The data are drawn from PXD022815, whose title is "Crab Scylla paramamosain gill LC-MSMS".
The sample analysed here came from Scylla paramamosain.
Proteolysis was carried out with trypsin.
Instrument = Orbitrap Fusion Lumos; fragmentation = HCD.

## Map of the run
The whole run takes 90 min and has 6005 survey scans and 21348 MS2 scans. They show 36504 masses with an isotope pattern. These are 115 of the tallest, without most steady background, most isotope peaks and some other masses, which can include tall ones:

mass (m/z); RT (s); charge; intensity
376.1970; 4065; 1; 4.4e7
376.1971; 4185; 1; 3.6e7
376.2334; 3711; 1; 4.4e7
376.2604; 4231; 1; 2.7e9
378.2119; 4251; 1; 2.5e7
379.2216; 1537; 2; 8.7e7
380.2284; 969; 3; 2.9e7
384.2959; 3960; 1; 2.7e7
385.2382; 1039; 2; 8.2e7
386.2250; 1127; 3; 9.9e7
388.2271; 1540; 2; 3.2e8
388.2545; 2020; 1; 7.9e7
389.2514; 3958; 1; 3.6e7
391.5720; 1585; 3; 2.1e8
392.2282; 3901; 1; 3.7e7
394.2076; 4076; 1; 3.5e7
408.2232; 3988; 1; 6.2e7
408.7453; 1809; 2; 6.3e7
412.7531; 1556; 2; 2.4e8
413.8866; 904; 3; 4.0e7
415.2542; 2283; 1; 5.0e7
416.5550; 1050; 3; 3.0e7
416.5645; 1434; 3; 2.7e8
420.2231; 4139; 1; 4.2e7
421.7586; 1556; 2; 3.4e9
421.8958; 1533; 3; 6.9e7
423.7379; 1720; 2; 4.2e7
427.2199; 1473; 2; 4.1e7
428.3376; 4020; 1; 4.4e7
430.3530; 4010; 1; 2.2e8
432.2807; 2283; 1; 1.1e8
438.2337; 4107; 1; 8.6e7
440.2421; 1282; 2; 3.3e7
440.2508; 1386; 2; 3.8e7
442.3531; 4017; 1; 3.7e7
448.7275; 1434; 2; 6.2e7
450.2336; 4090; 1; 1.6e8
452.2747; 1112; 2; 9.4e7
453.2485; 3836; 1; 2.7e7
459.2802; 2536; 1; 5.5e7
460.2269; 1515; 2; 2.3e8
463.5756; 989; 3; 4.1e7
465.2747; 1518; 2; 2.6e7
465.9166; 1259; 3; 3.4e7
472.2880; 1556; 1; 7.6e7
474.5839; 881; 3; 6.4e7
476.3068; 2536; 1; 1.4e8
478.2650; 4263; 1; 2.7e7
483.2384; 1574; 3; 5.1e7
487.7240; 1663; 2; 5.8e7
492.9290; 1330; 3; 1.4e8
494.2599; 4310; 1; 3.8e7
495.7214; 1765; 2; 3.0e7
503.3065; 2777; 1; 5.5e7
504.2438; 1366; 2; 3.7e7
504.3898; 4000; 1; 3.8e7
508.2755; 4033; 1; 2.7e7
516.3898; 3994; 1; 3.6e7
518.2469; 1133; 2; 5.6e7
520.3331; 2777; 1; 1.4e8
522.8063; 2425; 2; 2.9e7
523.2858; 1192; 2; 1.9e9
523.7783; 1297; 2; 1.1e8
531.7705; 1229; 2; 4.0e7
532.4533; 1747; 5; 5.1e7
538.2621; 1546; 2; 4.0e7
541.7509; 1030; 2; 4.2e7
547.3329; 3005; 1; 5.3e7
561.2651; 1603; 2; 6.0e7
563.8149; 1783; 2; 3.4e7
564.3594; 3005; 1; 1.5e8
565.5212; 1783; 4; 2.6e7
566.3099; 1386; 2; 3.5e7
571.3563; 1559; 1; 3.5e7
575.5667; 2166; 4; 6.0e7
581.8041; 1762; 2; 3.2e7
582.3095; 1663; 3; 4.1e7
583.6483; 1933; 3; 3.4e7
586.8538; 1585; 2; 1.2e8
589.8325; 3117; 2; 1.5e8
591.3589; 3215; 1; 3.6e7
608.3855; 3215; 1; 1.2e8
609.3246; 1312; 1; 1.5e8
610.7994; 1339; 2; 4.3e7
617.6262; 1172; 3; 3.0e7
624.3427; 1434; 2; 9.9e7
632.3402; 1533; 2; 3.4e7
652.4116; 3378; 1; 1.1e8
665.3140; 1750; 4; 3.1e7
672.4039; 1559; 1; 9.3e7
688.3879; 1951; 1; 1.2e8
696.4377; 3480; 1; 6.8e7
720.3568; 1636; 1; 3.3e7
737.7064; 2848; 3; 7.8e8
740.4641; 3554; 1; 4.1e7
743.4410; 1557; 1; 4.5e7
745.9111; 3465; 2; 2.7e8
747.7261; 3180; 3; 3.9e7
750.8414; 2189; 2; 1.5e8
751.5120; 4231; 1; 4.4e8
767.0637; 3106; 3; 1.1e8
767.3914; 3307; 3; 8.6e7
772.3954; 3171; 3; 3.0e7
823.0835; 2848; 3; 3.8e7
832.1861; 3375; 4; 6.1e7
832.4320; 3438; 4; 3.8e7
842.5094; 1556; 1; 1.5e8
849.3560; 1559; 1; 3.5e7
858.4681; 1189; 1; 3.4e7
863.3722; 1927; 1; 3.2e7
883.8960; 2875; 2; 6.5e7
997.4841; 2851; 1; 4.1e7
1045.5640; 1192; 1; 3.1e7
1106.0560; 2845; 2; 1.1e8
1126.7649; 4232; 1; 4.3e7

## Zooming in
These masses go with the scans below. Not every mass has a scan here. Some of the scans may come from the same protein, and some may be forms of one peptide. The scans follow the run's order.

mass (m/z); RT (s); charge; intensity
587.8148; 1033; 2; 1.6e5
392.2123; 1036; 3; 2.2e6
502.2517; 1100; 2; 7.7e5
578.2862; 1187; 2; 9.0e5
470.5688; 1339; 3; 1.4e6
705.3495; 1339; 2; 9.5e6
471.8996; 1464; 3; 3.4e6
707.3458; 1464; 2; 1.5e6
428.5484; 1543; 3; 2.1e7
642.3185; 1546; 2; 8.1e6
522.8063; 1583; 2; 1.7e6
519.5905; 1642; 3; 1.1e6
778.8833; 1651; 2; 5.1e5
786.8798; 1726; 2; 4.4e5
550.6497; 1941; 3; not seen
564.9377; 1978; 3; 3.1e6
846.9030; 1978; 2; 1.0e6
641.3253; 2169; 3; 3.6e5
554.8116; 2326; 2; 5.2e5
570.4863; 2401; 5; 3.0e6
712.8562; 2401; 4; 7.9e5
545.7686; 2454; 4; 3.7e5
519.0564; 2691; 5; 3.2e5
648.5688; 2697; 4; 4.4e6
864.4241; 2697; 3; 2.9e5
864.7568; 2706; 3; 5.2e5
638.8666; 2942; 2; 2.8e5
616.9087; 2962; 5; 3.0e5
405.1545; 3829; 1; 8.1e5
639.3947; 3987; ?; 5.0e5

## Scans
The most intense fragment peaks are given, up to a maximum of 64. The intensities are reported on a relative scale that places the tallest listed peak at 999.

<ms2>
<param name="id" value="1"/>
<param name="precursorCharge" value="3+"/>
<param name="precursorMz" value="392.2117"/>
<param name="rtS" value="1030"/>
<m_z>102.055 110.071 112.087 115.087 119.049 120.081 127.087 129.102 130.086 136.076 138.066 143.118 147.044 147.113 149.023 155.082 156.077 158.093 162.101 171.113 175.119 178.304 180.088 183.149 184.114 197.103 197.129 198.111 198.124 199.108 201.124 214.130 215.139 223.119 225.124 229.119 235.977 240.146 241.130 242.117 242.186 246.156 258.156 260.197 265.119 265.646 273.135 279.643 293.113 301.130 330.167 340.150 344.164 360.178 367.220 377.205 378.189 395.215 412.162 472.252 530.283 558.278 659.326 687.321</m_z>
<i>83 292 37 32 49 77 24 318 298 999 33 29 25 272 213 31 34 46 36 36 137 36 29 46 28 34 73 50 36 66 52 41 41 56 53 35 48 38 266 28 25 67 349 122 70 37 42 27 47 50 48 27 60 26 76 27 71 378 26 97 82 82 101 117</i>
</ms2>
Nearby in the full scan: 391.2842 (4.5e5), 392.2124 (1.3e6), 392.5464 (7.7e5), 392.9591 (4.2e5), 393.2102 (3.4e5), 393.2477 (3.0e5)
What each peak is: y1 147.113 | y2 260.197 | b2 258.156 | b3 395.215 | b3++ 198.111 | b4 558.278 | b4++ 279.643 | b5 687.321 | b5++ 344.164 | y1-H2O 129.102 | y1-NH3 130.086 | y2-H2O 242.186 | b2-H2O 240.146 | b2-NH3 241.130 | b3-H2O 377.205 | b3-NH3 378.189 | a3 367.220 | a4 530.283 | a5 659.326 | internal LD-CO 201.124 | internal LD 229.119 | internal YE-CO 265.119 | internal HY-CO 273.135 | internal YE 293.113 | internal HY 301.130 | Imm-E 102.055 | Imm-H 110.071 | Imm-R-NH3 112.087 | Imm-Y 136.076
Proposed sequence: TRHYELDLK
How sure: very strong, 99%
Close rivals: none in contention
Source protein: Discoidal lipoprotein and beta-glucan binding protein (A0A7T1ND56)

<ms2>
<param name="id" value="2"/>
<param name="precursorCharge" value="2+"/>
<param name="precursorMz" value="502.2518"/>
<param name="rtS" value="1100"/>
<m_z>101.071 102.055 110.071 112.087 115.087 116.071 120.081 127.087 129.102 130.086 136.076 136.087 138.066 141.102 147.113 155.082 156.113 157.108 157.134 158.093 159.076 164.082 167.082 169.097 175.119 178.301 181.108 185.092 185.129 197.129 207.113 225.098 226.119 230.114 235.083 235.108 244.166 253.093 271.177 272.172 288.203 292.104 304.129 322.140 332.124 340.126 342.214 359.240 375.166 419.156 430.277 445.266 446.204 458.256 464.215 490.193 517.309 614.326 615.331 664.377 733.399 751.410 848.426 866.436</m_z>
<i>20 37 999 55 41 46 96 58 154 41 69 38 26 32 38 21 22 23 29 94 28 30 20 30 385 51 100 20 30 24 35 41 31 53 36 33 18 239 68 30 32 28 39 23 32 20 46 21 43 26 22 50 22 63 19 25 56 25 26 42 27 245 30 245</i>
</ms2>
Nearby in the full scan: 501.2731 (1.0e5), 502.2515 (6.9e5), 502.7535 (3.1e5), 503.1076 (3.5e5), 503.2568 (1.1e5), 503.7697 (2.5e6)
What each peak is: y1 175.119 | y2 288.203 | y3 359.240 | y4 430.277 | y5 517.309 | y6 664.377 | y7 751.410 | y8 866.436 | b2 253.093 | b3 340.126 | y1-H2O 157.108 | y1-NH3 158.093 | y2-NH3 271.177 | y3-NH3 342.214 | y7-H2O 733.399 | y8-H2O 848.426 | b2-H2O 235.083 | a2 225.098 | internal AI-CO 157.134 | internal SA 159.076 | internal AI 185.129 | internal SF-CO 207.113 | internal SAA 230.114 | internal SF 235.108 | internal SFS-H2O 304.129 | internal SFS 322.140 | Imm-H 110.071 | Imm-R-NH3 112.087 | Imm-F 120.081
Proposed sequence: HDSFSAAIR
How sure: very strong, 99%
Close rivals: none in contention
Source protein: Discoidal lipoprotein and beta-glucan binding protein (A0A7T1ND56)

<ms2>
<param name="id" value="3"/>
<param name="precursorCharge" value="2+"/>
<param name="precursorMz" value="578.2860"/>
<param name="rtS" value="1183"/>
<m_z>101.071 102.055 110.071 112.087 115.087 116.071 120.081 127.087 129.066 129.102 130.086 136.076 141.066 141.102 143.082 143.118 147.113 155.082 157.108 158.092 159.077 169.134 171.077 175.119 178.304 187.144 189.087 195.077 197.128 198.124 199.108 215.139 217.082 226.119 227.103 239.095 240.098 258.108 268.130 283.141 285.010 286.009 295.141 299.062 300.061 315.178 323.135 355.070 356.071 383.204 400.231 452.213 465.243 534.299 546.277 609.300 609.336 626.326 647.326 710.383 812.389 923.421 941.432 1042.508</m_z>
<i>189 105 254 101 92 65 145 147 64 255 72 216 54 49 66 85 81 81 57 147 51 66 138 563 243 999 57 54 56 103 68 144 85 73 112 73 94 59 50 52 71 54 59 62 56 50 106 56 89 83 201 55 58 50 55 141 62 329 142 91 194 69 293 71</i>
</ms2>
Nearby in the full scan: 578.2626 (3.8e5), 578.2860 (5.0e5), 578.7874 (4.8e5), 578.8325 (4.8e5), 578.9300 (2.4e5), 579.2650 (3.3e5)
What each peak is: y1 175.119 | y5 609.336 | y6 710.383 | b2 217.082 | y1-H2O 157.108 | y1-NH3 158.092 | y4-H2O 534.299 | a2 189.087 | Imm-Q 101.071 | Imm-R-NH3 112.087 | Imm-Y 136.076
Proposed sequence: TDTQTGYTLR
How sure: strong, 90%
Close rivals: none in contention
Source protein: Discoidal lipoprotein and beta-glucan binding protein (A0A7T1ND56)

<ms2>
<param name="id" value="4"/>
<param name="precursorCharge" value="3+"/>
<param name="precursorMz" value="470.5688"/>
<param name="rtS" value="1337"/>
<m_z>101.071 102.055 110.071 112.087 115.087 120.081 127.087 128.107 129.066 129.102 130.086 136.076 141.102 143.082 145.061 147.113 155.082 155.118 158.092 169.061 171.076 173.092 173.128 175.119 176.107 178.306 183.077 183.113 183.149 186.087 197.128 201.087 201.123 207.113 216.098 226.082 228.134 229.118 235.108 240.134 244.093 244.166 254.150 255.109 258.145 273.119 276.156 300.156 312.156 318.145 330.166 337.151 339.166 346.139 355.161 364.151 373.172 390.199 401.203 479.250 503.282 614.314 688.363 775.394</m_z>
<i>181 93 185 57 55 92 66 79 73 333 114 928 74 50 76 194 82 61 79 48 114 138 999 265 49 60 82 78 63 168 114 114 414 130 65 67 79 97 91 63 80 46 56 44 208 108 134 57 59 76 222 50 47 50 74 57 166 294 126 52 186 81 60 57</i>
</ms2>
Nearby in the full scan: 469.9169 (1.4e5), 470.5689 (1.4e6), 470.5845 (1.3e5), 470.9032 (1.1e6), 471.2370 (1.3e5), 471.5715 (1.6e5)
What each peak is: y1 147.113 | y2 276.156 | y3 390.199 | y4 503.282 | y6 688.363 | y7 775.394 | b2 201.123 | b3 330.166 | b4 401.203 | y1-H2O 129.102 | y1-NH3 130.086 | y2-H2O 258.145 | y3-NH3 373.172 | y5-NH3 614.314 | b2-H2O 183.113 | b3-H2O 312.156 | a2 173.128 | internal SG 145.061 | internal GQ-CO 158.092 | internal EA-CO 173.092 | internal EA-H2O 183.077 | internal GQ 186.087 | internal EA 201.087 | internal AY-CO 207.113 | internal ASG 216.098 | internal NE-H2O 226.082 | internal IN 228.134 | internal VE 229.118 | internal AY 235.108 | internal NE 244.093 | internal SGQ-H2O 255.109 | internal SGQ 273.119 | internal VEA 300.156 | internal EAY-H2O 346.139 | internal EAY 364.151 | Imm-Q 101.071 | Imm-E 102.055 | Imm-Y 136.076
Proposed sequence: TVEAYASGQINEK
How sure: very strong, 99%
Close rivals: none in contention
Source protein: Discoidal lipoprotein and beta-glucan binding protein (A0A7T1ND56)

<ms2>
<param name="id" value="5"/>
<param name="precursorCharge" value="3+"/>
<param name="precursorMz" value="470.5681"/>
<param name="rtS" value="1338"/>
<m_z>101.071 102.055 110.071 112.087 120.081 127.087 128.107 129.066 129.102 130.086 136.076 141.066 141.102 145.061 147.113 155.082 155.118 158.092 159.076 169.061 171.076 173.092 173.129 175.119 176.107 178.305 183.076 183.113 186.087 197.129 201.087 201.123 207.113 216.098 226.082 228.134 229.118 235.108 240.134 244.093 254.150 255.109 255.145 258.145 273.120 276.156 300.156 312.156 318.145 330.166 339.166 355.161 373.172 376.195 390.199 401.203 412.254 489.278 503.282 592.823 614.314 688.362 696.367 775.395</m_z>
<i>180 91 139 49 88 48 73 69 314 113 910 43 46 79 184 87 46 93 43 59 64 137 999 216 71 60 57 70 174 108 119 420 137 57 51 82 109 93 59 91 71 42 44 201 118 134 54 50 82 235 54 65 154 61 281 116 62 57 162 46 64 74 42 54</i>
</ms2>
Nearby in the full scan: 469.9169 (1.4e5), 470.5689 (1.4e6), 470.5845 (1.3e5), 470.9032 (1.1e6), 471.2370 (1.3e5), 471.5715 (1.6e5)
Same precursor as scan 4 and at about the same time. Shared peaks include scan 4's b3, b4, y1, y2, y3, y4, y6 and y7.
What each peak is: y1 147.113 | y2 276.156 | y3 390.199 | y4 503.282 | y6 688.362 | y7 775.395 | b2 201.123 | b3 330.166 | b4 401.203 | y1-H2O 129.102 | y1-NH3 130.086 | y2-H2O 258.145 | y3-NH3 373.172 | y5-NH3 614.314 | b2-H2O 183.113 | b3-H2O 312.156 | a2 173.129 | internal AS-H2O 141.066 | internal SG 145.061 | internal GQ-CO 158.092 | internal AS 159.076 | internal EA-CO 173.092 | internal EA-H2O 183.076 | internal GQ 186.087 | internal EA 201.087 | internal AY-CO 207.113 | internal ASG 216.098 | internal NE-H2O 226.082 | internal IN 228.134 | internal VE 229.118 | internal AY 235.108 | internal NE 244.093 | internal SGQ-H2O 255.109 | internal SGQ 273.120 | internal VEA 300.156 | Imm-Q 101.071 | Imm-E 102.055 | Imm-Y 136.076
Proposed sequence: TVEAYASGQINEK
How sure: very strong, 99%
Close rivals: none in contention
Source protein: Discoidal lipoprotein and beta-glucan binding protein (A0A7T1ND56)

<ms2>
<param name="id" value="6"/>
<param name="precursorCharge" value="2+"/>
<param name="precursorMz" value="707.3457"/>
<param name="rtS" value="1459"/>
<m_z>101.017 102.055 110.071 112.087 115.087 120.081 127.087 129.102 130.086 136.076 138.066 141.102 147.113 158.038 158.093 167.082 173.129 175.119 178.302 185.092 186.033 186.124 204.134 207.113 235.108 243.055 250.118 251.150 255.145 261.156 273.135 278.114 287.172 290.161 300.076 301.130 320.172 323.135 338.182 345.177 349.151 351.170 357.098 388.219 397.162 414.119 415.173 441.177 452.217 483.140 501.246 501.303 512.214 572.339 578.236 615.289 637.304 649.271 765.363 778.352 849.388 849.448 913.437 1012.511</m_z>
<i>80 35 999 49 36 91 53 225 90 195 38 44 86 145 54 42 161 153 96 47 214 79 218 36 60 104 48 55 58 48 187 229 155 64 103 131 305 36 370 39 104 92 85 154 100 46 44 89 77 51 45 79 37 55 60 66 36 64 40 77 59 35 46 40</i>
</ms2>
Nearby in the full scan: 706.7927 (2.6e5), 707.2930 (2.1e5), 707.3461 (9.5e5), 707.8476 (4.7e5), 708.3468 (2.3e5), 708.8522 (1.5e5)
What each peak is: y1 147.113 | y2 204.134 | y3 351.170 | y4 452.217 | y8 913.437 | b3 338.182 | b4 501.246 | b5 615.289 | b6 778.352 | b7 849.388 | y1-H2O 129.102 | y1-NH3 130.086 | y2-H2O 186.124 | y3-CH4SO 287.172 | y4-CH4SO 388.219 | y5-CH4SO 501.303 | y6-CH4SO 572.339 | y8-CH4SO 849.448 | y9-CH4SO 1012.511 | b3-H2O 320.172 | a2 173.129 | internal YA-CO 207.113 | internal YA 235.108 | internal YN-CO 250.118 | internal LH 251.150 | internal HY-CO 273.135 | internal YN 278.114 | internal HY 301.130 | internal NYA 349.151 | internal HYN 415.173 | internal YNY 441.177 | internal YNYA 512.214 | internal HYNY 578.236 | Imm-H 110.071 | Imm-Y 136.076
Proposed sequence: SLHYNYALTM[Oxidation]GK
How sure: very strong, 99%
Close rivals: none in contention
Source protein: Discoidal lipoprotein and beta-glucan binding protein (A0A7T1ND56)

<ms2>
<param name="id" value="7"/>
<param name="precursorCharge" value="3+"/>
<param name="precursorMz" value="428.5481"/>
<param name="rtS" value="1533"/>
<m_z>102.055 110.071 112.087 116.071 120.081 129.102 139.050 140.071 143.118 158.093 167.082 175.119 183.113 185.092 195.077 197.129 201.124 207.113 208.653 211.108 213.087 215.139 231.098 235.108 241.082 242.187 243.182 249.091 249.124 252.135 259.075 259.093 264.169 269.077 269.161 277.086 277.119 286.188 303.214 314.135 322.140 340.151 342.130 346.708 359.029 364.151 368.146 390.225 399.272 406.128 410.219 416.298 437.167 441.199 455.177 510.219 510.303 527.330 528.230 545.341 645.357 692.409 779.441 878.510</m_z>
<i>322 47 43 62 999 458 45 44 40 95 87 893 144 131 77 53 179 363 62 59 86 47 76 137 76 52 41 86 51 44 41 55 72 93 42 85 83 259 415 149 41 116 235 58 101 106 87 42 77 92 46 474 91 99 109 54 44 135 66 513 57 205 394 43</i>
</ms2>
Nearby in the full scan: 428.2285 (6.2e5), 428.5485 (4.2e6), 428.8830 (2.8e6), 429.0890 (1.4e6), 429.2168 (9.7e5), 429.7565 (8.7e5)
What each peak is: y1 175.119 | y2 303.214 | y3 416.298 | y3++ 208.653 | y4 545.341 | y5 692.409 | y5++ 346.708 | y6 779.441 | y6++ 390.225 | y7 878.510 | b2 277.086 | b3 406.128 | y1-NH3 158.093 | y2-NH3 286.188 | y3-NH3 399.272 | y4-H2O 527.330 | y4-H2O++ 264.169 | b2-CH4SO 213.087 | b2-H2O 259.075 | b3-CH4SO 342.130 | b4-CH4SO 441.199 | b5-CH4SO 528.230 | a2 249.091 | internal SF-CO 207.113 | internal EE-CO 231.098 | internal SF 235.108 | internal EE-H2O 241.082 | internal IK 242.187 | internal FE-CO 249.124 | internal EE 259.093 | internal FE 277.119 | internal SFE 364.151 | Imm-E 102.055 | Imm-R-NH3 112.087 | Imm-F 120.081
Proposed sequence: M[Oxidation]EEVSFEIKR
How sure: very strong, 99%
Close rivals: none in contention
Source protein: Discoidal lipoprotein and beta-glucan binding protein (A0A7T1ND56)

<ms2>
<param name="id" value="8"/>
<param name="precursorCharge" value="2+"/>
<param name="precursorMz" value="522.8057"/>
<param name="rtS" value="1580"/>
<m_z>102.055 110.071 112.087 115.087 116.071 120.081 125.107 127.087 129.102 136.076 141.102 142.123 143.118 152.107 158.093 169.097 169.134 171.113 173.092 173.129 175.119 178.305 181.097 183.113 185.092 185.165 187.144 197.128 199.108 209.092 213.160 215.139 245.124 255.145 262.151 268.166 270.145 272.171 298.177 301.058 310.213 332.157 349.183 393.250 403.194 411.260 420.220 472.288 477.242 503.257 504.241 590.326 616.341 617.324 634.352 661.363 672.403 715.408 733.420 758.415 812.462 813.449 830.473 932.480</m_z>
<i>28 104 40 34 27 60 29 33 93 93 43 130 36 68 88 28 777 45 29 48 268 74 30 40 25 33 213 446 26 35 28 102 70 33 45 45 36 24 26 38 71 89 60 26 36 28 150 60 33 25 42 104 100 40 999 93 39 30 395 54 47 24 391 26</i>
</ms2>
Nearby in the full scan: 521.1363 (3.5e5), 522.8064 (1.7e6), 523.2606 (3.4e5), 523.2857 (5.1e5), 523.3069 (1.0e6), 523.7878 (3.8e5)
What each peak is: y1 175.119 | y2 262.151 | y3 349.183 | y4 420.220 | y6 634.352 | y7 733.420 | y8 830.473 | b2 215.139 | b4 411.260 | y1-NH3 158.093 | y2-NH3 245.124 | y3-NH3 332.157 | y4-NH3 403.194 | y5-H2O 503.257 | y5-NH3 504.241 | y6-H2O 616.341 | y6-NH3 617.324 | y7-H2O 715.408 | y8-H2O 812.462 | y8-NH3 813.449 | b2-H2O 197.128 | b4-H2O 393.250 | a2 187.144 | internal TP-CO 171.113 | internal TA 173.092 | internal TP-H2O 181.097 | internal VL-CO 185.165 | internal TP 199.108 | internal VL 213.160 | internal TPV 298.177 | internal PVL 310.213 | Imm-R-NH3 112.087
Proposed sequence: LTPVLTASSR
How sure: very strong, 99%
Close rivals: none in contention
Source protein: Discoidal lipoprotein and beta-glucan binding protein (A0A7T1ND56)

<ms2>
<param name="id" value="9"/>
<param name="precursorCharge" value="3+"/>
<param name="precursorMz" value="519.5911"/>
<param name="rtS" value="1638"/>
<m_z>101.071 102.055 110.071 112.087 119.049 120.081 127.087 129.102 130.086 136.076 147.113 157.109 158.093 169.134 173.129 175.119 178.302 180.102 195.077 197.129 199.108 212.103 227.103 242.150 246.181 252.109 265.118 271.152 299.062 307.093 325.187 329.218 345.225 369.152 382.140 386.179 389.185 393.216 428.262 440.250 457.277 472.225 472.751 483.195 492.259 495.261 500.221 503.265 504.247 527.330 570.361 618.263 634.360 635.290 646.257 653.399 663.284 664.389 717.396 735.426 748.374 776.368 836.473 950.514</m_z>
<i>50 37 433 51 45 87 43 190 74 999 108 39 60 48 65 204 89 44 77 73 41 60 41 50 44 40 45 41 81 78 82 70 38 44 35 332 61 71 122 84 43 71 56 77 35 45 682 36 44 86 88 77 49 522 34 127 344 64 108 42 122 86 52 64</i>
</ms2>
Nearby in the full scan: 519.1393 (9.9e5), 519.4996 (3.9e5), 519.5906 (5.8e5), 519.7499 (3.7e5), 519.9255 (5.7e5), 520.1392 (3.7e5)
What each peak is: y1 147.113 | y2 246.181 | y3 393.216 | y5 634.360 | b2 271.152 | b3 386.179 | b4 500.221 | b5 663.284 | b6 776.368 | y1-H2O 129.102 | y1-NH3 130.086 | y3-CH4SO 329.218 | y4-CH4SO 457.277 | y4-H2O 503.265 | y4-NH3 504.247 | y5-CH4SO 570.361 | y6-CH4SO 717.396 | b3-NH3 369.152 | b4-NH3 483.195 | b5-NH3 646.257 | a4 472.225 | a5 635.290 | a6 748.374 | internal LQ 242.150 | internal M[Oxidation]LQ 389.185 | Imm-Q 101.071 | Imm-R-NH3 112.087 | Imm-Y 136.076
Proposed sequence: RNDNYLM[Oxidation]LQM[Oxidation]VK
How sure: very strong, 99%
Close rivals: none in contention
Source protein: Discoidal lipoprotein and beta-glucan binding protein (A0A7T1ND56)

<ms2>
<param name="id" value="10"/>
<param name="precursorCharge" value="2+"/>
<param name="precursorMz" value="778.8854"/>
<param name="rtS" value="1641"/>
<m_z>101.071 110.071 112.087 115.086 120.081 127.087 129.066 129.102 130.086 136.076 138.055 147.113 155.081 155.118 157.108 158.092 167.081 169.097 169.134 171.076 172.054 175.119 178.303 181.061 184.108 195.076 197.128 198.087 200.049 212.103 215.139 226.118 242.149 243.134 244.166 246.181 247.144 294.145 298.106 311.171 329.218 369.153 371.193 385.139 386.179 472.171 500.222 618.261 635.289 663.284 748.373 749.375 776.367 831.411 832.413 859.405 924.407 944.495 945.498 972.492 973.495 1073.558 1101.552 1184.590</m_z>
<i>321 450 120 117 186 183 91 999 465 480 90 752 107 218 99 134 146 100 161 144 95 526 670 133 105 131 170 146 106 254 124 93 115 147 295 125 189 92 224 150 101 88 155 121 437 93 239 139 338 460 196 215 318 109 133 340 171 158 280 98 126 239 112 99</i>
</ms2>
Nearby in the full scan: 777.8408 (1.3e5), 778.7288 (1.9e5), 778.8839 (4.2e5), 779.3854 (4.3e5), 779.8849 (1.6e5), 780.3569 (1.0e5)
The same neutral mass as scan 9, at another charge and at about the same time. Shared peaks include scan 9's b3, b4, b5, b6, y1 and y2.
What each peak is: y1 147.113 | y2 246.181 | b3 386.179 | b4 500.222 | b5 663.284 | b6 776.367 | y1-H2O 129.102 | y1-NH3 130.086 | y3-CH4SO 329.218 | b3-NH3 369.153 | b7-CH4SO 859.405 | b8-CH4SO 972.492 | a5 635.289 | a6 748.373 | Imm-Q 101.071 | Imm-R-NH3 112.087 | Imm-Y 136.076
Proposed sequence: RNDNYLM[Oxidation]LQM[Oxidation]VK
How sure: very strong, 99%
Close rivals: none in contention
Source protein: Discoidal lipoprotein and beta-glucan binding protein (A0A7T1ND56)

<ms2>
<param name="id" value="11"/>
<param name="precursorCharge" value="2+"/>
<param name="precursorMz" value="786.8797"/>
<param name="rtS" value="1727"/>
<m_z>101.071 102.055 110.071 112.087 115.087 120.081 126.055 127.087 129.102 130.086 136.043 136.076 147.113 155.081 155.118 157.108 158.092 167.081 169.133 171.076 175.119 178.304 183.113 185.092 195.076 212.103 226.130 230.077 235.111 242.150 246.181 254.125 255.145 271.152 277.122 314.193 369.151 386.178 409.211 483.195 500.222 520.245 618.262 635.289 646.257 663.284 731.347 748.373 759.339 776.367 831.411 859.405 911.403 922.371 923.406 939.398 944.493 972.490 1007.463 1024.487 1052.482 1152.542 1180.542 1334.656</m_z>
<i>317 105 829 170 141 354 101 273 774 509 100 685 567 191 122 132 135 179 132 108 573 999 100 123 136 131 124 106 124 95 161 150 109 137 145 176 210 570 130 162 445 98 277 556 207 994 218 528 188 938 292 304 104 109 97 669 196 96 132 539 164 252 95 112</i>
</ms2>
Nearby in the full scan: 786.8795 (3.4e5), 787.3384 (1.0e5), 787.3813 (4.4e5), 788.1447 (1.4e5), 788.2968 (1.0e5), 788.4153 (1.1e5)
Relative to scan 10, the neutral mass is about 15.99 Da heavier. Recurring here: scan 10's b3, b4, b5, b6, y1 and y2.
What each peak is: y1 147.113 | y2 246.181 | b2 271.152 | b3 386.178 | b4 500.222 | b5 663.284 | b6 776.367 | b7 939.398 | b8 1052.482 | b9 1180.542 | y1-H2O 129.102 | y1-NH3 130.086 | b2-NH3 254.125 | b3-NH3 369.151 | b4-NH3 483.195 | b5-NH3 646.257 | b6-NH3 759.339 | b7-NH3 922.371 | a5 635.289 | a6 748.373 | a7 911.403 | a8 1024.487 | a9 1152.542 | Imm-Q 101.071 | Imm-R-NH3 112.087 | Imm-Y 136.076
Proposed sequence: RNDNYLM[Dioxidation]LQM[Oxidation]VK
How sure: strong, 90%
Close rivals: none in contention
Source protein: Discoidal lipoprotein and beta-glucan binding protein (A0A7T1ND56)

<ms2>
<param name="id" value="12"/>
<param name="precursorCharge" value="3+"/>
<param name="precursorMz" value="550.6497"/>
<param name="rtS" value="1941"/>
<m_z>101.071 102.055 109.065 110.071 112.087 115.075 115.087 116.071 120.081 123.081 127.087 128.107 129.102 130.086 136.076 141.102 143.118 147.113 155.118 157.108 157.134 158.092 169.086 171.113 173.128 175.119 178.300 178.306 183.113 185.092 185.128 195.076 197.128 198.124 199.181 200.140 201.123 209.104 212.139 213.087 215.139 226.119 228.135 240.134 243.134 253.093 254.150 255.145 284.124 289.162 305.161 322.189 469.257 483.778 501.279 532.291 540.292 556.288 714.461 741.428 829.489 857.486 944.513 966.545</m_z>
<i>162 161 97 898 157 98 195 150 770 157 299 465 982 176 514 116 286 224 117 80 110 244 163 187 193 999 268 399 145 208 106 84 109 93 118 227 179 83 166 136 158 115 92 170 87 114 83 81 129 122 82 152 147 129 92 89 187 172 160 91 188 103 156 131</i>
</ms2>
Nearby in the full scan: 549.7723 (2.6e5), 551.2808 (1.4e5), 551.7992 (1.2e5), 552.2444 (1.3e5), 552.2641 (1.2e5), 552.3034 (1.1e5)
What each peak is: y1 175.119 | y6 714.461 | y7 829.489 | y8 966.545 | y8++ 483.778 | b2 171.113 | y1-H2O 157.108 | y1-NH3 158.092 | a2 143.118 | Imm-E 102.055 | Imm-H 110.071 | Imm-R-NH3 112.087
Proposed sequence: VALSLEAHDNKLLAR
How sure: strong, 90%
Close rivals: none in contention
Source protein: Discoidal lipoprotein and beta-glucan binding protein (A0A7T1ND56)

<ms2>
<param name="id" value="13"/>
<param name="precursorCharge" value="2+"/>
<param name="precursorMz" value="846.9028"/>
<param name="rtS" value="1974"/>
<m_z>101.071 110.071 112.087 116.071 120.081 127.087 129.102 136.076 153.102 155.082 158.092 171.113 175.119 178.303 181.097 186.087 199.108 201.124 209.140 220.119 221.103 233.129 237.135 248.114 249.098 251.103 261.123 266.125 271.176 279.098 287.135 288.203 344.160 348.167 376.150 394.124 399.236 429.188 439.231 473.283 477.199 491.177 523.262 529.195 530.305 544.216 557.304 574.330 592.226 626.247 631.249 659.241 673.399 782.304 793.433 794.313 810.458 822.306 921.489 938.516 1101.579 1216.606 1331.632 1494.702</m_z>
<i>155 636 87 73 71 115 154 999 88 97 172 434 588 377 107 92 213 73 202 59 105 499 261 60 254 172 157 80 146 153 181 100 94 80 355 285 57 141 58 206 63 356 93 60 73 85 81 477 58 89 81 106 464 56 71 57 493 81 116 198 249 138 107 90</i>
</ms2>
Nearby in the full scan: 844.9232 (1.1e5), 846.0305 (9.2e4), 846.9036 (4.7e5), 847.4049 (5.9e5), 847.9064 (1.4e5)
What each peak is: y1 175.119 | y2 288.203 | y4 473.283 | y5 574.330 | y6 673.399 | y7 810.458 | y8 938.516 | y9 1101.579 | y10 1216.606 | y11 1331.632 | y12 1494.702 | b2 199.108 | b4 477.199 | b5 592.226 | y1-NH3 158.092 | y2-NH3 271.176 | y3-NH3 399.236 | y5-NH3 557.304 | y7-NH3 793.433 | y8-NH3 921.489 | b2-H2O 181.097 | b3-H2O 344.160 | a2 171.113 | internal GQ 186.087 | internal VT 201.124 | internal HV-CO 209.140 | internal PY-CO 233.129 | internal HV 237.135 | internal YD-CO 251.103 | internal PY 261.123 | internal QH 266.125 | internal YD 279.098 | internal TGQ 287.135 | internal PYD 376.150 | internal YDD 394.124 | internal YQH 429.188 | internal PYDD 491.177 | internal DYQH 544.216 | internal PYDDYQ 782.304 | Imm-Q 101.071 | Imm-H 110.071 | Imm-R-NH3 112.087 | Imm-Y 136.076
Proposed sequence: TPYDDYQHVTGQLR
How sure: very strong, 99%
Close rivals: none in contention
Source protein: Discoidal lipoprotein and beta-glucan binding protein (A0A7T1ND56)

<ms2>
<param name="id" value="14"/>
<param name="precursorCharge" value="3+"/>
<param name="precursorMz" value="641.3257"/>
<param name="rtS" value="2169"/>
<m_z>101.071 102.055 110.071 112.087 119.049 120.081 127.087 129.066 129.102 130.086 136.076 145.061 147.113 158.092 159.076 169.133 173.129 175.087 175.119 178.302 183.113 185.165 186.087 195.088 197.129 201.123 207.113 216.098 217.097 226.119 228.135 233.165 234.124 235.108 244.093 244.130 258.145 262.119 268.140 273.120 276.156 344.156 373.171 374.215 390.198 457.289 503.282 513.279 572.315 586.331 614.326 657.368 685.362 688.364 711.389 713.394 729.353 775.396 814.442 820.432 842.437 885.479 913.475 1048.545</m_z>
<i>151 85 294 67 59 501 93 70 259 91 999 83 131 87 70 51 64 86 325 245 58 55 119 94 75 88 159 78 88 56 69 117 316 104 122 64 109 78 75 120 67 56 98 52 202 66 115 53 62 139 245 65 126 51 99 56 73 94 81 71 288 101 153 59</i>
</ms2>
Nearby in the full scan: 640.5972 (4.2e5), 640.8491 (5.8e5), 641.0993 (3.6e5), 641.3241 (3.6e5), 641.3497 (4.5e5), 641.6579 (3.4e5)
Relative to scan 4, the neutral mass is about 512.27 Da heavier. Shared peaks include scan 4's y1, y2, y3, y4, y6 and y7. Moved by the same mass: that scan's b2 to 713.394 (b6 here), b3 to 842.437 (b7 here), b4 to 913.475 (b8 here).
What each peak is: y1 147.113 | y2 276.156 | y3 390.198 | y4 503.282 | y6 688.364 | y7 775.396 | b4 513.279 | b5 614.326 | b6 713.394 | b7 842.437 | b8 913.475 | y1-H2O 129.102 | y1-NH3 130.086 | y2-H2O 258.145 | y3-NH3 373.171 | a2 201.123 | a5 586.331 | a7 814.442 | a8 885.479 | internal ASG 216.098 | internal SGQ 273.120 | internal ASGQ 344.156 | Imm-Q 101.071 | Imm-E 102.055 | Imm-R-NH3 112.087 | Imm-Y 136.076
Proposed sequence: LDQRTVEAYASGQINEK
How sure: very strong, 99%
Close rivals: none in contention
Source protein: Discoidal lipoprotein and beta-glucan binding protein (A0A7T1ND56)

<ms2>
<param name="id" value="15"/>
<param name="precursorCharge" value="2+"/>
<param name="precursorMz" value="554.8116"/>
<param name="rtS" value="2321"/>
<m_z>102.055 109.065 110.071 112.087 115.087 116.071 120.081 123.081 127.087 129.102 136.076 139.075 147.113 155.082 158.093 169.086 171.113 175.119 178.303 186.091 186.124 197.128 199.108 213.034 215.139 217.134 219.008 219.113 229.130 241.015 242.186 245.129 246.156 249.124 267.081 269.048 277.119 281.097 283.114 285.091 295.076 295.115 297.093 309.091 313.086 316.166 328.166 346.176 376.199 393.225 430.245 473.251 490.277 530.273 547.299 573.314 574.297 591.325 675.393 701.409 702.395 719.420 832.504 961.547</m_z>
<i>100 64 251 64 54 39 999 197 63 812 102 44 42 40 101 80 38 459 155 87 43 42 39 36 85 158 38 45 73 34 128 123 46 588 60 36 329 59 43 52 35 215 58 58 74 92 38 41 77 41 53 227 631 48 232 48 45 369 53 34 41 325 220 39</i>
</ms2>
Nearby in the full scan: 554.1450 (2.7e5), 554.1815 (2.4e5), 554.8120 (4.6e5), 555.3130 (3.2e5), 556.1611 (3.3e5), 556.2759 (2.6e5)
What each peak is: y1 175.119 | y2 246.156 | y3 393.225 | y4 490.277 | y5 591.325 | y6 719.420 | y7 832.504 | y8 961.547 | b2 277.119 | y1-NH3 158.093 | y2-NH3 229.130 | y3-NH3 376.199 | y4-NH3 473.251 | y5-H2O 573.314 | y5-NH3 574.297 | y6-H2O 701.409 | y6-NH3 702.395 | a2 249.124 | internal TP-CO 171.113 | internal TP 199.108 | internal PF-CO 217.134 | internal FA 219.113 | internal LK 242.186 | internal PF 245.129 | internal PFA 316.166 | internal TPF-H2O 328.166 | internal TPF 346.176 | Imm-E 102.055 | Imm-R-NH3 112.087 | Imm-F 120.081
Proposed sequence: FELKTPFAR
How sure: very strong, 99%
Close rivals: none in contention
Source protein: Discoidal lipoprotein and beta-glucan binding protein (A0A7T1ND56)

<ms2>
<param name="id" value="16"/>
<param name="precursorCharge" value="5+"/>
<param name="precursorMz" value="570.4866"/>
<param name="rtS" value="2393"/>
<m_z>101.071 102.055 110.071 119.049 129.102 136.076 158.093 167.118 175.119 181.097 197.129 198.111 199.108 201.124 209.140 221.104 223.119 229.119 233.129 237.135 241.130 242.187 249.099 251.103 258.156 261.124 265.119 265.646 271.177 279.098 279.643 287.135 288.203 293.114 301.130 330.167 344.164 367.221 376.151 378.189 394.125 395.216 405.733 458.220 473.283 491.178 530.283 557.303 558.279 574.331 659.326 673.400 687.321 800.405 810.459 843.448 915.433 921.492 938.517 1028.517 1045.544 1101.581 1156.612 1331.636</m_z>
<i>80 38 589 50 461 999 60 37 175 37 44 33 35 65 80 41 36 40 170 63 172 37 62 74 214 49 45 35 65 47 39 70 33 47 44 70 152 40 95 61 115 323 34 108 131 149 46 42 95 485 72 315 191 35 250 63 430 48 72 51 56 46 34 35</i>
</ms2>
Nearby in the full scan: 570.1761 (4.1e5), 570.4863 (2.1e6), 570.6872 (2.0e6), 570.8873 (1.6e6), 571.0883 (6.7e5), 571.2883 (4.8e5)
Compared with scan 13, this peptide measures about 1155.61 Da heavier. Recurring here: that scan's y2, y4, y5, y6, y7, y8, y9 and y11.
What each peak is: y1 175.119 | y2 288.203 | y4 473.283 | y5 574.331 | y6 673.400 | y7 810.459 | y7++ 405.733 | y8 938.517 | y9 1101.581 | y11 1331.636 | b2 258.156 | b3 395.216 | b3++ 198.111 | b4 558.279 | b4++ 279.643 | b5 687.321 | b5++ 344.164 | b6 800.405 | b7 915.433 | b7++ 458.220 | b8 1028.517 | b9 1156.612 | y1-NH3 158.093 | y2-NH3 271.177 | y5-NH3 557.303 | y8-NH3 921.492 | b2-NH3 241.130 | b3-NH3 378.189 | a3 367.221 | a4 530.283 | a5 659.326 | internal TP-H2O 181.097 | internal TP 199.108 | internal VT 201.124 | internal HV-CO 209.140 | internal LD 229.119 | internal PY-CO 233.129 | internal HV 237.135 | internal LK 242.187 | internal YD-CO 251.103 | internal PY 261.124 | internal YE-CO 265.119 | internal YD 279.098 | internal TGQ 287.135 | internal YE 293.114 | internal HY 301.130 | internal PYD 376.151 | internal YDD 394.125 | internal PYDD 491.178 | Imm-Q 101.071 | Imm-E 102.055 | Imm-H 110.071 | Imm-Y 136.076
Proposed sequence: TRHYELDLKTPYDDYQHVTGQLR
How sure: very strong, 99%
Close rivals: none in contention
Source protein: Discoidal lipoprotein and beta-glucan binding protein (A0A7T1ND56)

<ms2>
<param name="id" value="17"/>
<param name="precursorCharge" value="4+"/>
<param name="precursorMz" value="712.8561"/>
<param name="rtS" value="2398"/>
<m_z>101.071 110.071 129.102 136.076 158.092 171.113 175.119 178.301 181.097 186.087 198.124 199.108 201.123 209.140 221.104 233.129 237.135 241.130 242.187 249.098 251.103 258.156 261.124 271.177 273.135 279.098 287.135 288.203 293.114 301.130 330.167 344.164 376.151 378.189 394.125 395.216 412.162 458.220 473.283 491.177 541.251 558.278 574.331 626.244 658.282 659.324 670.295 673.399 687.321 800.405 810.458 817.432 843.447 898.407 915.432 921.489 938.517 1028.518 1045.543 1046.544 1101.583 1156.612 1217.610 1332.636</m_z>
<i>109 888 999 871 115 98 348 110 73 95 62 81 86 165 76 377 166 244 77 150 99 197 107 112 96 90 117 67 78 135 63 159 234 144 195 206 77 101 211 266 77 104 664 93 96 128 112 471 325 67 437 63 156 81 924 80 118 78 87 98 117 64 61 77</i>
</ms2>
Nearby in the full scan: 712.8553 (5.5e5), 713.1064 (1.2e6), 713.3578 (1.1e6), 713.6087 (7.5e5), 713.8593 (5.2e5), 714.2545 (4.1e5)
The same neutral mass as scan 16, in a different charge state and at about the same time. The peaks in common include that scan's y1, y2, y4, y5, y6, y7, y8 and y9.
What each peak is: y1 175.119 | y2 288.203 | y4 473.283 | y5 574.331 | y6 673.399 | y7 810.458 | y8 938.517 | y9 1101.583 | b2 258.156 | b3 395.216 | b4 558.278 | b5 687.321 | b5++ 344.164 | b6 800.405 | b7 915.432 | b7++ 458.220 | b8 1028.518 | b9 1156.612 | y1-NH3 158.092 | y2-NH3 271.177 | y8-NH3 921.489 | b2-NH3 241.130 | b3-NH3 378.189 | b4-NH3 541.251 | b5-NH3 670.295 | b7-NH3 898.407 | a5 659.324 | internal TP-CO 171.113 | internal TP-H2O 181.097 | internal GQ 186.087 | internal TP 199.108 | internal VT 201.123 | internal HV-CO 209.140 | internal PY-CO 233.129 | internal HV 237.135 | internal LK 242.187 | internal YD-CO 251.103 | internal PY 261.124 | internal HY-CO 273.135 | internal YD 279.098 | internal TGQ 287.135 | internal YE 293.114 | internal HY 301.130 | internal PYD 376.151 | internal YDD 394.125 | internal PYDD 491.177 | Imm-Q 101.071 | Imm-H 110.071 | Imm-Y 136.076
Proposed sequence: TRHYELDLKTPYDDYQHVTGQLR
How sure: very strong, 99%
Close rivals: none in contention
Source protein: Discoidal lipoprotein and beta-glucan binding protein (A0A7T1ND56)

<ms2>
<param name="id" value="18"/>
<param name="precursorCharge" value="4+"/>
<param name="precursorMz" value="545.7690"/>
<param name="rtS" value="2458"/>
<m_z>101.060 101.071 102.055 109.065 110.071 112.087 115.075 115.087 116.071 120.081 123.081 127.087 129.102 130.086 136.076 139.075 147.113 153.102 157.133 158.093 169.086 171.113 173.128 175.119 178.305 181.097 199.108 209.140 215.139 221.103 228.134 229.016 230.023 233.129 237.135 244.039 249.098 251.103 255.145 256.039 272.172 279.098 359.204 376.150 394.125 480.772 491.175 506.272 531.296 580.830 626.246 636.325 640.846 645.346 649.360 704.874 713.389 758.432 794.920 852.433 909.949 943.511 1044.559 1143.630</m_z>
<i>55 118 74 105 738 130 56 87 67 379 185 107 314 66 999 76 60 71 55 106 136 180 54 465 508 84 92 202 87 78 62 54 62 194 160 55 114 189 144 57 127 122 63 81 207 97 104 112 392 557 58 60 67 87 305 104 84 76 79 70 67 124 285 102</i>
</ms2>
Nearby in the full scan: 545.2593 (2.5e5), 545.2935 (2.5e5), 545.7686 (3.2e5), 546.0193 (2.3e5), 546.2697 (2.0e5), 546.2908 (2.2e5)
What each peak is: y1 175.119 | y2 272.172 | y3 359.204 | y4 506.272 | y8++ 480.772 | y9++ 531.296 | y10++ 580.830 | y11++ 649.360 | y12++ 713.389 | y13++ 794.920 | y14++ 852.433 | y15++ 909.949 | b2 199.108 | y1-NH3 158.093 | y2-NH3 255.145 | y5-NH3 645.346 | y6-NH3 758.432 | y8-NH3 943.511 | y9-NH3 1044.559 | y10-NH3 1143.630 | y11-NH3++ 640.846 | y12-NH3++ 704.874 | b2-H2O 181.097 | a2 171.113 | internal HV-CO 209.140 | internal HV 237.135 | internal YD-CO 251.103 | internal YD 279.098 | internal PYD 376.150 | internal YDD 394.125 | internal PYDD 491.175 | Imm-Q 101.071 | Imm-H 110.071 | Imm-R-NH3 112.087 | Imm-F 120.081 | Imm-Y 136.076
Proposed sequence: TPYDDYQHVTGQLRFSPR
How sure: very strong, 99%
Close rivals: none in contention
Source protein: Discoidal lipoprotein and beta-glucan binding protein (A0A7T1ND56)

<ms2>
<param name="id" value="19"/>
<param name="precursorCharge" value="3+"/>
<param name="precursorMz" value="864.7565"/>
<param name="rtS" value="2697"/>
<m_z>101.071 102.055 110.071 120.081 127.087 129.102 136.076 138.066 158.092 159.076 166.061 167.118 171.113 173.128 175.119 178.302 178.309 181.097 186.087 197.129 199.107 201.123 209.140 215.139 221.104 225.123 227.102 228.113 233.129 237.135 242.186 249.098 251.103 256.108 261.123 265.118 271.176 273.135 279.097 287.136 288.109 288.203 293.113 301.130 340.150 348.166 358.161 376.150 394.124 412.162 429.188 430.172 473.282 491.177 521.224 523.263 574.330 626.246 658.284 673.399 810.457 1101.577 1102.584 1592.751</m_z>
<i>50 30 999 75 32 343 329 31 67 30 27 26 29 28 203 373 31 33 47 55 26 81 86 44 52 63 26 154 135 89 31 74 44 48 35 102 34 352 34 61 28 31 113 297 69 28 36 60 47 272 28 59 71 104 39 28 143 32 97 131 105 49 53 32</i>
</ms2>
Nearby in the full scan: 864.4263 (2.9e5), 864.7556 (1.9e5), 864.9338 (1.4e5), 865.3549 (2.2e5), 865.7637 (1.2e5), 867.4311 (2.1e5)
What each peak is: y1 175.119 | y2 288.203 | y4 473.282 | y5 574.330 | y6 673.399 | y7 810.457 | y9 1101.577 | b2 301.130 | b3 430.172 | b5 658.284 | y1-NH3 158.092 | y2-NH3 271.176 | b3-H2O 412.162 | a2 273.135 | internal TG 159.076 | internal TP-CO 171.113 | internal VT-CO 173.128 | internal TP-H2O 181.097 | internal GQ 186.087 | internal TP 199.107 | internal VT 201.123 | internal HV-CO 209.140 | internal PY-CO 233.129 | internal HV 237.135 | internal LK 242.186 | internal YD-CO 251.103 | internal PY 261.123 | internal YE-CO 265.118 | internal YD 279.097 | internal TGQ 287.136 | internal YE 293.113 | internal ELD-H2O 340.150 | internal ELD 358.161 | internal PYD 376.150 | internal YDD 394.124 | internal YQH 429.188 | internal PYDD 491.177 | internal YELD 521.224 | Imm-Q 101.071 | Imm-E 102.055 | Imm-H 110.071 | Imm-Y 136.076 | y9 13C 1102.584
Proposed sequence: HYELDLKTPYDDYQHVTGQLR picked at isotope +1
How sure: very strong, 99%
Close rivals: none in contention
Source protein: Discoidal lipoprotein and beta-glucan binding protein (A0A7T1ND56)

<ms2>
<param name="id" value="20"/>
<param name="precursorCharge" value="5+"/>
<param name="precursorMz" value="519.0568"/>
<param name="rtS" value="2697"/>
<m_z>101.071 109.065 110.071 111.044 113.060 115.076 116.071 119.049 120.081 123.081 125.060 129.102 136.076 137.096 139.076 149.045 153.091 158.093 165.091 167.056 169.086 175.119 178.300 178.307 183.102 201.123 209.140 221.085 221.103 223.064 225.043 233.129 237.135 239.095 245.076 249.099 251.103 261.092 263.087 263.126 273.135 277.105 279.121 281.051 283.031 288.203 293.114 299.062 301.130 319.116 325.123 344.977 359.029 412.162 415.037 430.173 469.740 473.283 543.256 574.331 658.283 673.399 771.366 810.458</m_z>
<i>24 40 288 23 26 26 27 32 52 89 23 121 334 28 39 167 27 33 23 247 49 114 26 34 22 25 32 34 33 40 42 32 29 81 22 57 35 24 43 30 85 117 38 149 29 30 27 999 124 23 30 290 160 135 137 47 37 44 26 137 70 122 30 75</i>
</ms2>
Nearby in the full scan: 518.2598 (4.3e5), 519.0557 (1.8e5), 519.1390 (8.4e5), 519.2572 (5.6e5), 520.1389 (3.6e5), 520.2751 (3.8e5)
Compared with scan 17, the neutral mass is about 257.15 Da lighter. Shared peaks include scan 17's y1, y2, y4, y5, y6 and y7. Shifted by that mass: scan 17's b4 to 301.130 (b2 here), b5 to 430.173 (b3 here), b6 to 543.256 (b4 here), b7 to 658.283 (b5 here), b8 to 771.366 (b6 here).
What each peak is: y1 175.119 | y2 288.203 | y4 473.283 | y5 574.331 | y6 673.399 | y7 810.458 | b2 301.130 | b3 430.173 | b4 543.256 | b5 658.283 | b6 771.366 | y1-NH3 158.093 | b3-H2O 412.162 | b4-H2O++ 263.126 | a2 273.135 | Imm-Q 101.071 | Imm-H 110.071 | Imm-Y 136.076
Proposed sequence: HYELDLKTPYDDYQHVTGQLR
How sure: very strong, 99%
Close rivals: none in contention
Source protein: Discoidal lipoprotein and beta-glucan binding protein (A0A7T1ND56)

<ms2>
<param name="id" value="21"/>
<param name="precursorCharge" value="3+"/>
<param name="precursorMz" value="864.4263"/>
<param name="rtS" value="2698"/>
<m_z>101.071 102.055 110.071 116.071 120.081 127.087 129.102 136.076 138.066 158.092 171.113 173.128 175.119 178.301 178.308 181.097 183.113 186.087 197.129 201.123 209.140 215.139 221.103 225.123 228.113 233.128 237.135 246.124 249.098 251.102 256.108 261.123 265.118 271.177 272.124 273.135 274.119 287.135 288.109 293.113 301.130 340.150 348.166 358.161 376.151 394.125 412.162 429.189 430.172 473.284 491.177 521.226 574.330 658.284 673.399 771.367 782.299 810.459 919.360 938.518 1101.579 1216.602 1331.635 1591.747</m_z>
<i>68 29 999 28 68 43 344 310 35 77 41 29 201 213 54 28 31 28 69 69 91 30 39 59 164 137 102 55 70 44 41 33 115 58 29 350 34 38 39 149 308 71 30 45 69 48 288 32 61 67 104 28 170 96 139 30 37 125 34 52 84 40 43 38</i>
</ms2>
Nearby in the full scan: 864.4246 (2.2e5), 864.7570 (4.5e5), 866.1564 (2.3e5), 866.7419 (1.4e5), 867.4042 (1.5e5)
The same neutral mass as scan 20, at another charge and at about the same time. Recurring here: scan 20's b3, b5, b6, y1, y4, y5, y6 and y7.
What each peak is: y1 175.119 | y4 473.284 | y5 574.330 | y6 673.399 | y7 810.459 | y8 938.518 | y9 1101.579 | y10 1216.602 | y11 1331.635 | y13 1591.747 | b2 301.130 | b3 430.172 | b5 658.284 | b6 771.367 | y1-NH3 158.092 | y2-NH3 271.177 | b3-H2O 412.162 | a2 273.135 | internal VT-CO 173.128 | internal VT-H2O 183.113 | internal GQ 186.087 | internal VT 201.123 | internal HV-CO 209.140 | internal PY-CO 233.128 | internal HV 237.135 | internal PY 261.123 | internal YE-CO 265.118 | internal TGQ 287.135 | internal YE 293.113 | internal ELD-H2O 340.150 | internal ELD 358.161 | internal PYD 376.151 | internal YDD 394.125 | internal YQH 429.189 | internal PYDD 491.177 | internal YELD 521.226 | internal PYDDYQ 782.299 | Imm-Q 101.071 | Imm-E 102.055 | Imm-H 110.071 | Imm-Y 136.076
Proposed sequence: HYELDLKTPYDDYQHVTGQLR
How sure: very strong, 99%
Close rivals: none in contention
Source protein: Discoidal lipoprotein and beta-glucan binding protein (A0A7T1ND56)

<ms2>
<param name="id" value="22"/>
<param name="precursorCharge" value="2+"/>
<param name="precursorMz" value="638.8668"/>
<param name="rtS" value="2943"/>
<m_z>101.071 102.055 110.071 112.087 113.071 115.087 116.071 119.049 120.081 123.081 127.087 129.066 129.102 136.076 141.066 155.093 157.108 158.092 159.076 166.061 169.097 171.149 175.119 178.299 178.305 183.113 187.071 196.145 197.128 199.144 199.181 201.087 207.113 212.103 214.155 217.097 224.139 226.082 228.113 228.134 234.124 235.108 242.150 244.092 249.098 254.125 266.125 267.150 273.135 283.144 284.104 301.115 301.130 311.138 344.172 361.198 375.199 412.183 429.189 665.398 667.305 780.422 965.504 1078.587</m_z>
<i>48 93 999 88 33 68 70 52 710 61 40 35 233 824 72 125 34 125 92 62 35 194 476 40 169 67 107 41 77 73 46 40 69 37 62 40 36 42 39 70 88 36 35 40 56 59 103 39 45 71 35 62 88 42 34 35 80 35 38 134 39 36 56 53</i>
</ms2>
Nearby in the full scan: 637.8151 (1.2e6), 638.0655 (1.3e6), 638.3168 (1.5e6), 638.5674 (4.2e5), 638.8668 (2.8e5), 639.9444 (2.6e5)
What each peak is: y1 175.119 | y5 665.398 | y6 780.422 | y8 965.504 | y9 1078.587 | b2 199.144 | y1-H2O 157.108 | y1-NH3 158.092 | a2 171.149 | internal NAD 301.115 | Imm-R-NH3 112.087 | Imm-Y 136.076
Proposed sequence: VVLNADYTLLR
How sure: very strong, 99%
Close rivals: none in contention
Source protein: Discoidal lipoprotein and beta-glucan binding protein (A0A7T1ND56)

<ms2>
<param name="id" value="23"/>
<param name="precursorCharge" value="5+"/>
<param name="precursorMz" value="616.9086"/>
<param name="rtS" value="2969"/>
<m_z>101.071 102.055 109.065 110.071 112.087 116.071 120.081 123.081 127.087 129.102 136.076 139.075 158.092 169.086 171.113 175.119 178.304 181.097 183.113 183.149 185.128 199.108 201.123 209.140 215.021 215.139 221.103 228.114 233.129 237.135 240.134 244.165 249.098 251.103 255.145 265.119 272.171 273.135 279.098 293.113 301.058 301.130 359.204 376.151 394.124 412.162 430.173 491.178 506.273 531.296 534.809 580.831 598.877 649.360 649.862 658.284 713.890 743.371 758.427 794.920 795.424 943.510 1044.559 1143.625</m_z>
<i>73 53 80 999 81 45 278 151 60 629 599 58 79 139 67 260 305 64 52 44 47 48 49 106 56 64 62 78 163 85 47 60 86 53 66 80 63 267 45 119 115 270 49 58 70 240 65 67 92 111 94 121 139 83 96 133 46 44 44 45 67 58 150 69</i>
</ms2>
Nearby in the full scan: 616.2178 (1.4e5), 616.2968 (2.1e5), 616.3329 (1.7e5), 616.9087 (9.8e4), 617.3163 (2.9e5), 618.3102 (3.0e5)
What each peak is: y1 175.119 | y2 272.171 | y3 359.204 | y4 506.273 | y9++ 531.296 | y10++ 580.831 | y11++ 649.360 | y13++ 794.920 | b2 301.130 | b3 430.173 | b5 658.284 | y1-NH3 158.092 | y2-NH3 255.145 | y6-NH3 758.427 | y8-NH3 943.510 | y9-NH3 1044.559 | y10-NH3 1143.625 | b3-H2O 412.162 | a2 273.135 | internal TP-CO 171.113 | internal TP-H2O 181.097 | internal VT-H2O 183.113 | internal TP 199.108 | internal VT 201.123 | internal HV-CO 209.140 | internal HV 237.135 | internal YD-CO 251.103 | internal YE-CO 265.119 | internal YD 279.098 | internal YE 293.113 | internal PYD 376.151 | internal YDD 394.124 | internal PYDD 491.178 | Imm-Q 101.071 | Imm-E 102.055 | Imm-H 110.071 | Imm-R-NH3 112.087 | Imm-F 120.081 | Imm-Y 136.076 | y11++ 13C 649.862 | y13++ 13C 795.424
Proposed sequence: HYELDLKTPYDDYQHVTGQLRFSPR picked at isotope +2
How sure: strong, 90%
Close rivals: none in contention
Source protein: Discoidal lipoprotein and beta-glucan binding protein (A0A7T1ND56)

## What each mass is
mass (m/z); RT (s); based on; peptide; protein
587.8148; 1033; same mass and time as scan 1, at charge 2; TRHYELDLK; Discoidal lipoprotein and beta-glucan binding protein (A0A7T1ND56)
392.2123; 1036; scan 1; TRHYELDLK; Discoidal lipoprotein and beta-glucan binding protein (A0A7T1ND56)
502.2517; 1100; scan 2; HDSFSAAIR; Discoidal lipoprotein and beta-glucan binding protein (A0A7T1ND56)
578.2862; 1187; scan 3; TDTQTGYTLR; Discoidal lipoprotein and beta-glucan binding protein (A0A7T1ND56)
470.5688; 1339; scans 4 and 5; TVEAYASGQINEK; Discoidal lipoprotein and beta-glucan binding protein (A0A7T1ND56)
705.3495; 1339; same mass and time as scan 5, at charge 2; TVEAYASGQINEK; Discoidal lipoprotein and beta-glucan binding protein (A0A7T1ND56)
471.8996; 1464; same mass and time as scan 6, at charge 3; SLHYNYALTM[Oxidation]GK; Discoidal lipoprotein and beta-glucan binding protein (A0A7T1ND56)
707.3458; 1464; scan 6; SLHYNYALTM[Oxidation]GK; Discoidal lipoprotein and beta-glucan binding protein (A0A7T1ND56)
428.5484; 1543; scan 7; M[Oxidation]EEVSFEIKR; Discoidal lipoprotein and beta-glucan binding protein (A0A7T1ND56)
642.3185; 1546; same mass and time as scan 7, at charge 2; M[Oxidation]EEVSFEIKR; Discoidal lipoprotein and beta-glucan binding protein (A0A7T1ND56)
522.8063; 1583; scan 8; LTPVLTASSR; Discoidal lipoprotein and beta-glucan binding protein (A0A7T1ND56)
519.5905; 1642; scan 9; RNDNYLM[Oxidation]LQM[Oxidation]VK; Discoidal lipoprotein and beta-glucan binding protein (A0A7T1ND56)
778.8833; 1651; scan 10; RNDNYLM[Oxidation]LQM[Oxidation]VK; Discoidal lipoprotein and beta-glucan binding protein (A0A7T1ND56)
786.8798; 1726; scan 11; RNDNYLM[Dioxidation]LQM[Oxidation]VK; Discoidal lipoprotein and beta-glucan binding protein (A0A7T1ND56)
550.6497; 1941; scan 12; VALSLEAHDNKLLAR; Discoidal lipoprotein and beta-glucan binding protein (A0A7T1ND56)
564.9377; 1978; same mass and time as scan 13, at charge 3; TPYDDYQHVTGQLR; Discoidal lipoprotein and beta-glucan binding protein (A0A7T1ND56)
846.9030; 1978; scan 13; TPYDDYQHVTGQLR; Discoidal lipoprotein and beta-glucan binding protein (A0A7T1ND56)
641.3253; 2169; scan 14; LDQRTVEAYASGQINEK; Discoidal lipoprotein and beta-glucan binding protein (A0A7T1ND56)
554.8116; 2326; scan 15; FELKTPFAR; Discoidal lipoprotein and beta-glucan binding protein (A0A7T1ND56)
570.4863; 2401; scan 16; TRHYELDLKTPYDDYQHVTGQLR; Discoidal lipoprotein and beta-glucan binding protein (A0A7T1ND56)
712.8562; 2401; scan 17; TRHYELDLKTPYDDYQHVTGQLR; Discoidal lipoprotein and beta-glucan binding protein (A0A7T1ND56)
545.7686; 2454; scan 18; TPYDDYQHVTGQLRFSPR; Discoidal lipoprotein and beta-glucan binding protein (A0A7T1ND56)
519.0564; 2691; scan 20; HYELDLKTPYDDYQHVTGQLR; Discoidal lipoprotein and beta-glucan binding protein (A0A7T1ND56)
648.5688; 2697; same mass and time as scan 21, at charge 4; HYELDLKTPYDDYQHVTGQLR; Discoidal lipoprotein and beta-glucan binding protein (A0A7T1ND56)
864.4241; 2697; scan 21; HYELDLKTPYDDYQHVTGQLR; Discoidal lipoprotein and beta-glucan binding protein (A0A7T1ND56)
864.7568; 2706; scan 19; HYELDLKTPYDDYQHVTGQLR picked at isotope +1; Discoidal lipoprotein and beta-glucan binding protein (A0A7T1ND56)
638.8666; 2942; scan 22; VVLNADYTLLR; Discoidal lipoprotein and beta-glucan binding protein (A0A7T1ND56)
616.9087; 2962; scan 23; HYELDLKTPYDDYQHVTGQLRFSPR picked at isotope +2; Discoidal lipoprotein and beta-glucan binding protein (A0A7T1ND56)
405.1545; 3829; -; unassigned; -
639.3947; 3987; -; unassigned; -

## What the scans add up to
- Scans 1, 2, 3, 4, 5, 6, 7, 8, 9, 10, 11, 12, 13, 14, 15, 16, 17, 18, 19, 20, 21, 22 and 23: 17 peptides of Discoidal lipoprotein and beta-glucan binding protein (A0A7T1ND56). These scans cover residues 934-943, 966-980, 1854-1863, 2401-2409, 2608-2618, 3017-3035, 3046-3057, 3084-3100, 3116-3142 and 3204-3215 of its 4831 residues.